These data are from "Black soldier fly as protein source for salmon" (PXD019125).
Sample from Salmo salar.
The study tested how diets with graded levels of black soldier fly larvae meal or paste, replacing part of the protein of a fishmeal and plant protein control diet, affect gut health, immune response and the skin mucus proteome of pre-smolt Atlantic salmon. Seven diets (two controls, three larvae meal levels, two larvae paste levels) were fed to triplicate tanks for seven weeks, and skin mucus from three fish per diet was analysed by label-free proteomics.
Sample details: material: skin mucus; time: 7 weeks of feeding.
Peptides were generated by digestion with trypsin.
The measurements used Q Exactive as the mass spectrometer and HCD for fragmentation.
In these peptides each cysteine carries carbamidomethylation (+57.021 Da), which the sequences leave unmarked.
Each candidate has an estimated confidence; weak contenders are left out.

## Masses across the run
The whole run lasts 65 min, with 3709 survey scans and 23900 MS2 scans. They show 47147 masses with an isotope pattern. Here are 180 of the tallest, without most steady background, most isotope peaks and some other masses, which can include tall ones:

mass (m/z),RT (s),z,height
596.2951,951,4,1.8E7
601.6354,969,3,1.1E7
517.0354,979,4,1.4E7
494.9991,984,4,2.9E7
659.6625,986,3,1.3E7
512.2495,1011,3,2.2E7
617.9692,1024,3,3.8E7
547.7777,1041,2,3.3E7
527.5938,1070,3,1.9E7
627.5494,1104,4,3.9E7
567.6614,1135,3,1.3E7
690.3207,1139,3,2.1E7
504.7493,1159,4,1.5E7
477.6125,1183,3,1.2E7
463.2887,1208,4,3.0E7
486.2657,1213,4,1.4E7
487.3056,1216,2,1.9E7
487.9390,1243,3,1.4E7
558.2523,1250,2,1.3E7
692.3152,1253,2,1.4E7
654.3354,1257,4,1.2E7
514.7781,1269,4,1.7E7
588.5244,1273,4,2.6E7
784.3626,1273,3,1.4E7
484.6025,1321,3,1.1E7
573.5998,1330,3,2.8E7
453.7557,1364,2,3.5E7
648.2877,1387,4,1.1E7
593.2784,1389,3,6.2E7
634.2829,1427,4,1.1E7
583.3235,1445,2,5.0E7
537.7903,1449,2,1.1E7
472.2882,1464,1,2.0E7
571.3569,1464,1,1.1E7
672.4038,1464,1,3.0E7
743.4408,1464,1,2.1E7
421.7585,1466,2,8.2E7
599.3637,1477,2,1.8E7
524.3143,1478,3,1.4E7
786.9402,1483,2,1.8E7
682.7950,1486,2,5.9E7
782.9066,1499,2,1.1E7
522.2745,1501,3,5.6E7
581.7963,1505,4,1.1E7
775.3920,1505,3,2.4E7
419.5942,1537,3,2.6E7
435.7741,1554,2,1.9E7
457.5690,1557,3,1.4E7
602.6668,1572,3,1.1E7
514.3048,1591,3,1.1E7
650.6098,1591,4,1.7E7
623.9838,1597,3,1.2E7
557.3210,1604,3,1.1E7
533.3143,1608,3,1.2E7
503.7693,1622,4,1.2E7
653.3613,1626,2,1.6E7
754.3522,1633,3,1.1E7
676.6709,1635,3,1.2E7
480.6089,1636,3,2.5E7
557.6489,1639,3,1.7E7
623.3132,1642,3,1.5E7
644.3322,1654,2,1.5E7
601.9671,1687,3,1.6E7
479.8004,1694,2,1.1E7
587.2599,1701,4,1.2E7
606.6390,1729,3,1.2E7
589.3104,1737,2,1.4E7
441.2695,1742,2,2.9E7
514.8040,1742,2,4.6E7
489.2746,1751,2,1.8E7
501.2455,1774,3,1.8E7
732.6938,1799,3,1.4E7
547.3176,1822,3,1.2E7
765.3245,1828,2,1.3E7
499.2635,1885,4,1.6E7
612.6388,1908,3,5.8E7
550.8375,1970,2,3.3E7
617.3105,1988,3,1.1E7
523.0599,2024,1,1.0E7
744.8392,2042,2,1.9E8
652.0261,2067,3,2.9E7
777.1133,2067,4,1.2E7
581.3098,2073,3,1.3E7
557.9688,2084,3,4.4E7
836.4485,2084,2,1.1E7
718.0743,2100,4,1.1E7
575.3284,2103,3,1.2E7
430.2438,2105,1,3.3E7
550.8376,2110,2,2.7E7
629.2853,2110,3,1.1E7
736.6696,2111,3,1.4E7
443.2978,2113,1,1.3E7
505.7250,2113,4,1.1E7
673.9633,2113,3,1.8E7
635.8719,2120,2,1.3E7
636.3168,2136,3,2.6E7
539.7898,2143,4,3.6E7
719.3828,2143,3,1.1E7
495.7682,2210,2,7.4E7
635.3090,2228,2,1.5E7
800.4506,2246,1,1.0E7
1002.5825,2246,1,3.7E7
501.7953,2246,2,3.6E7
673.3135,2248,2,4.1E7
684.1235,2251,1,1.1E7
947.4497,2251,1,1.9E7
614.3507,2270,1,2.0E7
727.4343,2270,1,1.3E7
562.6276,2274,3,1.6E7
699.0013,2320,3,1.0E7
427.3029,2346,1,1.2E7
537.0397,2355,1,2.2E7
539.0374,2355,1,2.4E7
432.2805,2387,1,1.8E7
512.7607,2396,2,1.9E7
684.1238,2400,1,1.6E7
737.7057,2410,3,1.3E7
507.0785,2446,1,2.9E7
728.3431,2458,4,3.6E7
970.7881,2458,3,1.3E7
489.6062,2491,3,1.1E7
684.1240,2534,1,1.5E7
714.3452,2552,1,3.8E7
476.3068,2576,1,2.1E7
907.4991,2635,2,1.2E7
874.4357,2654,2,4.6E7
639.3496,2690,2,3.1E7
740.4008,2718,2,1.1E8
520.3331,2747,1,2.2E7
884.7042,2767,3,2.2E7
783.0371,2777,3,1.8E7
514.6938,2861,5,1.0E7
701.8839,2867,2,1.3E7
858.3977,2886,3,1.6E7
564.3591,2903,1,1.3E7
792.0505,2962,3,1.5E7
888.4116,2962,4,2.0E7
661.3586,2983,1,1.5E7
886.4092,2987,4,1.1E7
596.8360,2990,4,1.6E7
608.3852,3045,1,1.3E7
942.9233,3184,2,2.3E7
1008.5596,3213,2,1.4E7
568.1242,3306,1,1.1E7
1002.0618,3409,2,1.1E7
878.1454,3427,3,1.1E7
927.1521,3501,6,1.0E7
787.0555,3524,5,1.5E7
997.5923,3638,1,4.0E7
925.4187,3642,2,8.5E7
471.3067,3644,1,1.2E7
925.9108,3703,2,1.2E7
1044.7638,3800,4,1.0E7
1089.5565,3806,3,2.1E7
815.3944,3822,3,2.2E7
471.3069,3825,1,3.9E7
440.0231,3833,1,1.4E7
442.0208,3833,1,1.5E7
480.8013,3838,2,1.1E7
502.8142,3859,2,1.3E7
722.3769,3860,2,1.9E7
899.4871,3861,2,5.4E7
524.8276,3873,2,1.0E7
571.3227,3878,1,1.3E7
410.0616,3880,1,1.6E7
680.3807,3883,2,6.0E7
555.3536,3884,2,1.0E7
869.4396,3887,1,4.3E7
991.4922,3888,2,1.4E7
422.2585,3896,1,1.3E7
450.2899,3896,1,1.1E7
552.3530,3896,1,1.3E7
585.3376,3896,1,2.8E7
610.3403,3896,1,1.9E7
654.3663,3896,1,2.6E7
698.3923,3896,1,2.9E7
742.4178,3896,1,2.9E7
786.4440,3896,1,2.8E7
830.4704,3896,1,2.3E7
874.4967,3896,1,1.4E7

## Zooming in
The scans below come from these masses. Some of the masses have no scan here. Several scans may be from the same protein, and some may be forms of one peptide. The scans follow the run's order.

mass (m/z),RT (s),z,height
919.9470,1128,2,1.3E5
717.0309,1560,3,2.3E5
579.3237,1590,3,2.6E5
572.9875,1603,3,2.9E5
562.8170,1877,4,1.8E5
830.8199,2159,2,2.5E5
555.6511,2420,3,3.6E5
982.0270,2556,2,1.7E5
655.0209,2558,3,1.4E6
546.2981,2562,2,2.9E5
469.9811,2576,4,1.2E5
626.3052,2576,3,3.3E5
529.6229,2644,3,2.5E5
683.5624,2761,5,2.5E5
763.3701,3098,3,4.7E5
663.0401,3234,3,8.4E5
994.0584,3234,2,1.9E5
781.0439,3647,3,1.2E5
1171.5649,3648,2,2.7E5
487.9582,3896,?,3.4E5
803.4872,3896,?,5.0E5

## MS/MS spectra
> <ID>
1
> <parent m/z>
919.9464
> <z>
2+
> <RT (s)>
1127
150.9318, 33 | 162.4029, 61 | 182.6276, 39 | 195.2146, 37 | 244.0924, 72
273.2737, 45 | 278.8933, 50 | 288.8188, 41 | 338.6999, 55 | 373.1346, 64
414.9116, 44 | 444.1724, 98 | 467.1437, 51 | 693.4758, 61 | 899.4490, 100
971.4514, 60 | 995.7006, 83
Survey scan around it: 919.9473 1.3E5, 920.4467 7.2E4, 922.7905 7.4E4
Ion assignments:
* 244.0924 = b2
* 373.1346 = b3
* 444.1724 = b4
* 899.4490 = y9
Putative peptide: [+42.0106]-SNEAAAPEKPGQGEINGK - 0.60
Source protein: Heterogeneous nuclear ribonucleoprotein M isoform X1 (LOC106573572, A0A1S3MM80), if the peptide is right

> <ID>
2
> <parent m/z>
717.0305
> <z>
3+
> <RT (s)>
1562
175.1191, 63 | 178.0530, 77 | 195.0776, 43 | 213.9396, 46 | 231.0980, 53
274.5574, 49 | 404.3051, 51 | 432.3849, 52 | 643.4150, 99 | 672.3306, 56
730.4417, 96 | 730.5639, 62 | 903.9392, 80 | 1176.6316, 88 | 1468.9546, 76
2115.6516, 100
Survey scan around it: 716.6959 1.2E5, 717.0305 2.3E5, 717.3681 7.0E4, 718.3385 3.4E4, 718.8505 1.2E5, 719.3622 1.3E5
Ion assignments:
* 175.1191 = y1
* 643.4150 = y5
* 672.3306 = b7
* 730.4417 = y6
* 1176.6316 = y11
Putative peptide: VTEEAAAGKDTSGSNSELLLR picked at isotope +1 - 0.90
Source protein: Mannose-6-phosphate isomerase (LOC106560745, A0A1S3KL94)

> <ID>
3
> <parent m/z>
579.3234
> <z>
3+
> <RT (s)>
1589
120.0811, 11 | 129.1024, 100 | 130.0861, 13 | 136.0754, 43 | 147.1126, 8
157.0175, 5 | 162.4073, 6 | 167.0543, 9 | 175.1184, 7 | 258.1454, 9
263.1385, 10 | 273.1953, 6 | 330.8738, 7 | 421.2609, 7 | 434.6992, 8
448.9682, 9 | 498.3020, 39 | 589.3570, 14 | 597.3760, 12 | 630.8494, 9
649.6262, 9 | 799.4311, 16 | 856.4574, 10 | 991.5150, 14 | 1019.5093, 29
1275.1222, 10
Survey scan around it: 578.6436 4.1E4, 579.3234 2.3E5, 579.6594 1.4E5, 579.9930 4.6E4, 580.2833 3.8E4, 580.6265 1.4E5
Ion assignments:
* 129.1024 = y1-H2O
* 130.0861 = y1-NH3
* 136.0754 = immonium Y
* 147.1126 = y1
* 258.1454 = y2-H2O
* 498.3020 = b4
* 589.3570 = y5
* 597.3760 = b5
* 630.8494 = b11++
* 799.4311 = b7
* 856.4574 = b8
* 991.5150 = a9
* 1019.5093 = b9
Putative peptide: RIVEVSDGYKIVTEK - 0.99
Source protein: UDP-glucose 6-dehydrogenase (LOC106594447, A0ABM3ECJ3)

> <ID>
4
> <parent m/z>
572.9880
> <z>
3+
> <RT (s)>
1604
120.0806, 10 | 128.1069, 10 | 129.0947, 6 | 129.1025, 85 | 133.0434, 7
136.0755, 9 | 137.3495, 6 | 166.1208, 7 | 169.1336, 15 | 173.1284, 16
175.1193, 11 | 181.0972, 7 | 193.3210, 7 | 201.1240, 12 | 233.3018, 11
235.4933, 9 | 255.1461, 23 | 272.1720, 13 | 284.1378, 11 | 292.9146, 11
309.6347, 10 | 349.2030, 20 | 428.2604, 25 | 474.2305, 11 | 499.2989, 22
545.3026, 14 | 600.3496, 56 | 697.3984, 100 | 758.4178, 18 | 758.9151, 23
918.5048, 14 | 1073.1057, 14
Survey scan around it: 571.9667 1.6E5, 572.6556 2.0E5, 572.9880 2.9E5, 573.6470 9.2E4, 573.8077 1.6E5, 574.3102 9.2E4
Ion assignments:
* 136.0755 = immonium Y
* 173.1284 = a2
* 175.1193 = y1
* 201.1240 = b2
* 255.1461 = y2-NH3
* 272.1720 = y2
* 349.2030 = y7++
* 428.2604 = y4
* 499.2989 = y5
* 545.3026 = b5
* 600.3496 = y6
* 697.3984 = y7
* 758.4178 = y14++
* 758.9151 = y14++ 13C
* 918.5048 = b8
Putative peptide: VTTSRIPYTPTAGVPR picked at isotope +1 - 0.99
Source protein: UDP-glucose 6-dehydrogenase (LOC106594447, A0ABM3ECJ3)

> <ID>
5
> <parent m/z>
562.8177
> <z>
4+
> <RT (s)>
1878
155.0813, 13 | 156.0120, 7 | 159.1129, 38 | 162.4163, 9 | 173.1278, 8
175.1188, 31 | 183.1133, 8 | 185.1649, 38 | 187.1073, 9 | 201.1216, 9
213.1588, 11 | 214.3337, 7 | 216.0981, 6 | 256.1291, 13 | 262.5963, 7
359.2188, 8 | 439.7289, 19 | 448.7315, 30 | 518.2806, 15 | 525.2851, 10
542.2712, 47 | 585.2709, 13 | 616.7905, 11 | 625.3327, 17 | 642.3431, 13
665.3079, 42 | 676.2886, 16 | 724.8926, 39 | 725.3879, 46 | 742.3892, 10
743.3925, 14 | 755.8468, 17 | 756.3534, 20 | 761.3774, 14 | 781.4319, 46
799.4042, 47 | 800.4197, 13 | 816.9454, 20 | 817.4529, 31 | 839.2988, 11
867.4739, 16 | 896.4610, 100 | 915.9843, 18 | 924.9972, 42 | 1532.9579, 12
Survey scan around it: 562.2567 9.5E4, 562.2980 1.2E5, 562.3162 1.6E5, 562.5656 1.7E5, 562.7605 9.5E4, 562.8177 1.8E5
Ion assignments:
* 175.1188 = y1
* 185.1649 = a2
* 213.1588 = b2
* 525.2851 = y9++
* 724.8926 = y13++
* 725.3879 = y13++ 13C
* 781.4319 = y14++
* 816.9454 = y15++
* 817.4529 = y15++ 13C
* 867.4739 = y16++
* 915.9843 = b17++
Putative peptide: VLSVNTALSIQAHPNRELAGR picked at isotope +2 - 0.90
Source protein: Mannose-6-phosphate isomerase (LOC106560745, A0A1S3KL94)

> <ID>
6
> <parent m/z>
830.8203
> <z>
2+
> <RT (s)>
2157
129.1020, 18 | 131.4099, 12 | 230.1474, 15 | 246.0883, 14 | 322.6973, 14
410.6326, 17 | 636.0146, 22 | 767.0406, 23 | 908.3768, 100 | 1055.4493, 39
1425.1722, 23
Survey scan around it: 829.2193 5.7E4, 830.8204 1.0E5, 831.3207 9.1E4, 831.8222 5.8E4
Ion assignments:
* 246.0883 = b3
* 908.3768 = y8
* 1055.4493 = y9
Putative peptide: MGGMDNFGGMNNMER - 0.60
Source protein: Heterogeneous nuclear ribonucleoprotein M isoform X1 (LOC106573572, A0A1S3MM80), if the peptide is right

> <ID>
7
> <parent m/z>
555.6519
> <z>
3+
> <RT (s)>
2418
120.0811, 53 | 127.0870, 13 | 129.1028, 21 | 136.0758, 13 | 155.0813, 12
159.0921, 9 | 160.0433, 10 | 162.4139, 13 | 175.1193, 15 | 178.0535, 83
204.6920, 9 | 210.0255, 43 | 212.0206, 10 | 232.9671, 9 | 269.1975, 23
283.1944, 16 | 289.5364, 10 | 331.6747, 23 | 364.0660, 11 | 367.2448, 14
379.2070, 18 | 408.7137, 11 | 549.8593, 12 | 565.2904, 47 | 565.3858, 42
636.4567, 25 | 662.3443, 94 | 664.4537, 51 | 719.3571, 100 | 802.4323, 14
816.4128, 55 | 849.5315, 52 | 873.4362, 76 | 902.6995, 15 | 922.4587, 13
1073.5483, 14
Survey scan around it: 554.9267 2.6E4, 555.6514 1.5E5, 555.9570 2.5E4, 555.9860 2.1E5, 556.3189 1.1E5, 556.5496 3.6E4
Ion assignments:
* 120.0811 = immonium F
* 127.0870 = internal-GP-CO
* 155.0813 = internal-GP
* 159.0921 = immonium W
* 175.1193 = y1
* 283.1944 = b5++
* 331.6747 = y5++
* 367.2448 = b3
* 379.2070 = y3
* 408.7137 = y7++
* 565.2904 = y4
* 565.3858 = b5
* 636.4567 = a6
* 662.3443 = y5
* 664.4537 = b6
* 719.3571 = y6
* 816.4128 = y7
* 849.5315 = b8
* 873.4362 = y8
Putative peptide: PLRVVVQGPGPWGFR - 0.99
Source protein: PDZ and LIM domain protein 1 (PDLI1, B5X7N9)

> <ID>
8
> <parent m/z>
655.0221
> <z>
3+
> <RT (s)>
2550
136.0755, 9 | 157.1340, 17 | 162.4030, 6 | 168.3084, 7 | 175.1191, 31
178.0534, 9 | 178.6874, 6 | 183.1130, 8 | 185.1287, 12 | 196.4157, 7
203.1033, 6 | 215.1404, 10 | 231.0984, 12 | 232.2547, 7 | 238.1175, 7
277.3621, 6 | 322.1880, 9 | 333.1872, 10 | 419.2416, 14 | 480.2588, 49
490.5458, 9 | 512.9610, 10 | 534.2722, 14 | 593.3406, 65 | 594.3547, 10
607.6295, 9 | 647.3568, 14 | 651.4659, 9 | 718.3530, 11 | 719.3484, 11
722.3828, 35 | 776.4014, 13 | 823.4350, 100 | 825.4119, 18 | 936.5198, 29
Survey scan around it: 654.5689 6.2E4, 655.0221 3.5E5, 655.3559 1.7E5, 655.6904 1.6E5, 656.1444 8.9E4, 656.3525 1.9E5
Ion assignments:
* 157.1340 = a2
* 175.1191 = y1
* 185.1287 = b2
* 203.1033 = internal-TT
* 215.1404 = internal-TL
* 231.0984 = internal-TE
* 333.1872 = y3
* 480.2588 = y4
* 593.3406 = y5
* 722.3828 = y6
* 823.4350 = y7
* 936.5198 = y8
Putative peptide: AIKGPGTTEATLTEIFASR - 0.90
Source protein: Annexin (ANXA3, B5X999)

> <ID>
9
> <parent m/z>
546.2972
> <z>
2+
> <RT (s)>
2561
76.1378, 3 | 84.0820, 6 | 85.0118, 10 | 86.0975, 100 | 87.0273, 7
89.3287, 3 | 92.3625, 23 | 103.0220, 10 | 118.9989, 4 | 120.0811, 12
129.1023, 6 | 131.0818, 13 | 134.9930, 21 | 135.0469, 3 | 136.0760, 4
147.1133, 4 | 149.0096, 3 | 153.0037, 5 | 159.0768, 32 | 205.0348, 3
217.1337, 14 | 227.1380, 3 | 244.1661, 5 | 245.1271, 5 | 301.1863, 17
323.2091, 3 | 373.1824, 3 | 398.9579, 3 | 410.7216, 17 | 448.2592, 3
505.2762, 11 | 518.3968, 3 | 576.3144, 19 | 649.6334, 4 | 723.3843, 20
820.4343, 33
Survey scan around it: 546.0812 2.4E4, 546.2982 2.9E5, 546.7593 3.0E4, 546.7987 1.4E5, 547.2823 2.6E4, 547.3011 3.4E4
Ion assignments:
* 84.0820 = immonium K-NH3
* 86.0975 = immonium L/I
* 120.0811 = immonium F
* 129.1023 = y1-H2O
* 131.0818 = a2
* 147.1133 = y1
* 159.0768 = b2
* 217.1337 = internal-PF-CO
* 227.1380 = y2-NH3
* 244.1661 = y2
* 245.1271 = internal-PF
* 301.1863 = y3
* 410.7216 = y8++
* 448.2592 = y4
* 505.2762 = y5
* 576.3144 = y6
* 723.3843 = y7
* 820.4343 = y8
Putative peptide: SALPFAGFGPK - 0.99
Source protein: PDZ and LIM domain protein 1 (PDLI1, B5X7N9)

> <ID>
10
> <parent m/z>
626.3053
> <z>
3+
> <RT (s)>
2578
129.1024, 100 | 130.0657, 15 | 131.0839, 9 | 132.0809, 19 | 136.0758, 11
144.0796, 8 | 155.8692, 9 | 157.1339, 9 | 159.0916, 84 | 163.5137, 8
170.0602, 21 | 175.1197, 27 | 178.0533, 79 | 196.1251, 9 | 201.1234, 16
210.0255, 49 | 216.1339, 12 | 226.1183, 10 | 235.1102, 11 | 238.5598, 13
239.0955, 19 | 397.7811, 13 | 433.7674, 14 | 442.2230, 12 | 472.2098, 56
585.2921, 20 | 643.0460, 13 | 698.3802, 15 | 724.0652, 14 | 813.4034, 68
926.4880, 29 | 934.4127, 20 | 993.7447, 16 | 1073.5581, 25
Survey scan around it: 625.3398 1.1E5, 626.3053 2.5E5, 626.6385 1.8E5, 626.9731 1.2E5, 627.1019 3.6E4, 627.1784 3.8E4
Ion assignments:
* 159.0916 = immonium W
* 175.1197 = y1
* 216.1339 = internal-SK
* 472.2098 = y3
* 585.2921 = y4
* 698.3802 = y5
* 813.4034 = y6
* 926.4880 = y7
* 1073.5581 = y8
Putative peptide: WGTDESKFIDILCHR - 0.99
Source protein: Annexin (ANXA3, B5X999)

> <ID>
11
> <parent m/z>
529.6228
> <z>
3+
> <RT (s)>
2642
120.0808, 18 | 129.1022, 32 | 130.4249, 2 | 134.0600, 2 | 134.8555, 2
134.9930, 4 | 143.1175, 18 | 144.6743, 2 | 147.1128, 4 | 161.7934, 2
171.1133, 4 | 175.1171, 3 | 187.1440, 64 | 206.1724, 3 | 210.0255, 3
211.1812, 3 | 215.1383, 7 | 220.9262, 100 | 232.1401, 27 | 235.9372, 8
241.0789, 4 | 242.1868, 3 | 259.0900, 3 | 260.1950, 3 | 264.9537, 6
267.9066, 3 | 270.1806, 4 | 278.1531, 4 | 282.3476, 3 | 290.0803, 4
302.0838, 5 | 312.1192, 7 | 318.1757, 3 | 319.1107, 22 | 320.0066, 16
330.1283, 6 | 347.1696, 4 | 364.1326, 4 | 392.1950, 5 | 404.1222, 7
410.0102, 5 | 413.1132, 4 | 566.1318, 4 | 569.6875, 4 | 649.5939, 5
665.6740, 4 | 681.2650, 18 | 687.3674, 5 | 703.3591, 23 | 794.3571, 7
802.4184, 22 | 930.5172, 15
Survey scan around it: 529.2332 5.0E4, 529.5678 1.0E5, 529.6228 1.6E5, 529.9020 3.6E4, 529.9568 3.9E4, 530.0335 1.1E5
Ion assignments:
* 175.1171 = y1
* 187.1440 = a2
* 215.1383 = b2
* 232.1401 = y2
* 312.1192 = internal-EEA-H2O
* 330.1283 = internal-EEA
* 347.1696 = y3
* 703.3591 = y6
* 802.4184 = y7
* 930.5172 = y8
Putative peptide: TIEEALKVGWLDGR - 0.99
Source protein: Desmoplakin isoform X1 (LOC106560365, A0A1S3KJC2)

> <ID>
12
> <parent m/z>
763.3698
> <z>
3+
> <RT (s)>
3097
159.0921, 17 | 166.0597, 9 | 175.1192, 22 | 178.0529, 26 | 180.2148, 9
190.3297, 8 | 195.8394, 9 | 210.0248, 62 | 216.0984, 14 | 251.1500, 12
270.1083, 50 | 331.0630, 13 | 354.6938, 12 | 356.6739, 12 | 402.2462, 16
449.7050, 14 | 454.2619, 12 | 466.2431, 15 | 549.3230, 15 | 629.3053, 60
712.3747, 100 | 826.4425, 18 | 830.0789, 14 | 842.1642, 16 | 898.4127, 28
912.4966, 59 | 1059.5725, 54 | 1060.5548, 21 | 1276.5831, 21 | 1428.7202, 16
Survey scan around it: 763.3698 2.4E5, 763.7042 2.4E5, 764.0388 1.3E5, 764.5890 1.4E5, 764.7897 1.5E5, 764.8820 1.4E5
Ion assignments:
* 175.1192 = y1
* 216.0984 = internal-SQ
* 251.1500 = b2
* 270.1083 = internal-PGD
* 402.2462 = y3
* 449.7050 = b8++
* 466.2431 = b4
* 549.3230 = y4
* 629.3053 = b5
* 712.3747 = y5
* 898.4127 = b8
* 912.4966 = y7
* 1059.5725 = y8
Putative peptide: LHSQYPGDIGCFSIYFLNR picked at isotope +1 - 0.99
Source protein: Mannose-6-phosphate isomerase (LOC106560745, A0A1S3KL94)

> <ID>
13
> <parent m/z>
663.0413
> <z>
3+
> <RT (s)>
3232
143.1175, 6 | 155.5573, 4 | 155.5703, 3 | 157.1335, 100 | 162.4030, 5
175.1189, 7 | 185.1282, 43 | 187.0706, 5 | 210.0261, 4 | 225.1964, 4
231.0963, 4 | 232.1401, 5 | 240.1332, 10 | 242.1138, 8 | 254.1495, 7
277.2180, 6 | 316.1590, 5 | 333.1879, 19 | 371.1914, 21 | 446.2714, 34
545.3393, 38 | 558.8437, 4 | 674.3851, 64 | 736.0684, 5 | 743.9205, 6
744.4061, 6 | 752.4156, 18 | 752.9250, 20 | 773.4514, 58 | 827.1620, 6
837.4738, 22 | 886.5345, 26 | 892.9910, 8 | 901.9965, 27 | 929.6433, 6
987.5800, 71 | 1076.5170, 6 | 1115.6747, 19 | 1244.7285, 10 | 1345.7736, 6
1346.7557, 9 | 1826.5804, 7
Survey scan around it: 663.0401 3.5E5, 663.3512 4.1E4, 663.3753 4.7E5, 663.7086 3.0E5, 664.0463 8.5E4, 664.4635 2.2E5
Ion assignments:
* 157.1335 = a2
* 175.1189 = y1
* 185.1282 = b2
* 187.0706 = internal-EG
* 231.0963 = internal-TE
* 232.1401 = y2
* 316.1590 = y3-NH3
* 333.1879 = y3
* 371.1914 = b4
* 446.2714 = y4
* 545.3393 = y5
* 674.3851 = y6
* 752.4156 = y14++
* 773.4514 = y7
* 837.4738 = y16++
* 886.5345 = y8
* 892.9910 = y17-H2O++
* 901.9965 = y17++
* 987.5800 = y9
* 1115.6747 = y10
* 1244.7285 = y11
* 1345.7736 = y12
Putative peptide: AIEGIGTTEKTLVEVLTGR - 0.99
Source protein: Annexin (ANXA3, B5X999)

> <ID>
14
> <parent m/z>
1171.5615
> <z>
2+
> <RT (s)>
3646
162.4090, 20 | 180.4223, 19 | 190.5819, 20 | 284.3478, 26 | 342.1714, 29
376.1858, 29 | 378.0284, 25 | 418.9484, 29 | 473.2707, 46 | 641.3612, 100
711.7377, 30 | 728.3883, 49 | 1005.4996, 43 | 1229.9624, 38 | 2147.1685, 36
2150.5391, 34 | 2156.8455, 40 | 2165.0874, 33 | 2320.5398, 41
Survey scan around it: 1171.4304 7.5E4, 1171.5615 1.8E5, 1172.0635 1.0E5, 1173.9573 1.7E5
Ion assignments:
* 376.1858 = b3
* 473.2707 = y5
* 641.3612 = y7
* 728.3883 = y8
* 1005.4996 = y10
Putative peptide: FIDVNTLCEMLNYSPAPASAK picked at isotope +1 - 0.80 / FIDVN[+0.9840]TLCEMLNYSPAPASAK - 0.05
Source protein: Mannose-6-phosphate isomerase (LOC106560745, A0A1S3KL94)

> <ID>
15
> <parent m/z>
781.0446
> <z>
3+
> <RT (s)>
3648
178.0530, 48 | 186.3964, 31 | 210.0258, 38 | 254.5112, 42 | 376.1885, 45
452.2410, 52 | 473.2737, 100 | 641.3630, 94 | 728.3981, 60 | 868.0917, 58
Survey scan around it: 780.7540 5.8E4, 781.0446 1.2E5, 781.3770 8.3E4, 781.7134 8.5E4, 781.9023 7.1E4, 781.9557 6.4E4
Ion assignments:
* 376.1885 = b3
* 473.2737 = y5
* 641.3630 = y7
* 728.3981 = y8
Putative peptide: FIDVNTLCEMLNYSPAPASAK - 0.60
Source protein: Mannose-6-phosphate isomerase (LOC106560745, A0A1S3KL94), if the peptide is right

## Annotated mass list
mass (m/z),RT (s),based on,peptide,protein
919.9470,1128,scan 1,[+42.0106]-SNEAAAPEKPGQGEINGK (uncertain),"Heterogeneous nuclear ribonucleoprotein M isoform X1 (A0A1S3MM80), if the peptide is right"
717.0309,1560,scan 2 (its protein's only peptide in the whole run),VTEEAAAGKDTSGSNSELLLR picked at isotope +1,Mannose-6-phosphate isomerase (A0A1S3KL94) (rests on one peptide)
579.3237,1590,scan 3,RIVEVSDGYKIVTEK,UDP-glucose 6-dehydrogenase (A0ABM3ECJ3)
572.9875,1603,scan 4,VTTSRIPYTPTAGVPR picked at isotope +1,UDP-glucose 6-dehydrogenase (A0ABM3ECJ3)
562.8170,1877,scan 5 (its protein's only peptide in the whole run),VLSVNTALSIQAHPNRELAGR picked at isotope +2,Mannose-6-phosphate isomerase (A0A1S3KL94) (rests on one peptide)
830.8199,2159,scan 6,MGGMDNFGGMNNMER (uncertain),"Heterogeneous nuclear ribonucleoprotein M isoform X1 (A0A1S3MM80), if the peptide is right"
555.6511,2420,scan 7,PLRVVVQGPGPWGFR,PDLI1
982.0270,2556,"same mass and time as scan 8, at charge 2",AIKGPGTTEATLTEIFASR,ANXA3
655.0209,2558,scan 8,AIKGPGTTEATLTEIFASR,ANXA3
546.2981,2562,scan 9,SALPFAGFGPK,PDLI1
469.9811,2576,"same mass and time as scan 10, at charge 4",WGTDESKFIDILCHR,ANXA3
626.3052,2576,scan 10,WGTDESKFIDILCHR,ANXA3
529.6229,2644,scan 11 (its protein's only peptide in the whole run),TIEEALKVGWLDGR,Desmoplakin isoform X1 (A0A1S3KJC2) (rests on one peptide)
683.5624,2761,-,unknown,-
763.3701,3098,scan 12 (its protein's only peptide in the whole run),LHSQYPGDIGCFSIYFLNR picked at isotope +1,Mannose-6-phosphate isomerase (A0A1S3KL94) (rests on one peptide)
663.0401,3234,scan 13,AIEGIGTTEKTLVEVLTGR,ANXA3
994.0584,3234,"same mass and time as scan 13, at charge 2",AIEGIGTTEKTLVEVLTGR,ANXA3
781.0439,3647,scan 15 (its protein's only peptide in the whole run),FIDVNTLCEMLNYSPAPASAK (uncertain),"Mannose-6-phosphate isomerase (A0A1S3KL94), if the peptide is right (rests on one peptide)"
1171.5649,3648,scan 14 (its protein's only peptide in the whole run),FIDVNTLCEMLNYSPAPASAK picked at isotope +1 (uncertain),Mannose-6-phosphate isomerase (A0A1S3KL94) (rests on one peptide)
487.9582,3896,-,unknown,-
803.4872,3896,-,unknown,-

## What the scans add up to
- Scans 2, 5, 12 and 14: 4 peptides of Mannose-6-phosphate isomerase (LOC106560745, A0A1S3KL94). These scans cover residues 119-139, 238-277 and 320-340 of its 441 residues. Scan 15 may belong here too.
- Scans 3 and 4: 2 peptides of UDP-glucose 6-dehydrogenase (LOC106594447, A0ABM3ECJ3). These scans cover residues 115-129 and 467-482 of its 496 residues.
- Scans 7 and 9: 2 peptides of PDZ and LIM domain protein 1 (PDLI1, B5X7N9). These scans cover residues 2-16 and 122-132 of its 310 residues.
- Scans 8, 10 and 13: 3 peptides of Annexin (ANXA3, B5X999). These scans cover residues 46-64, 118-136 and 206-220 of its 339 residues.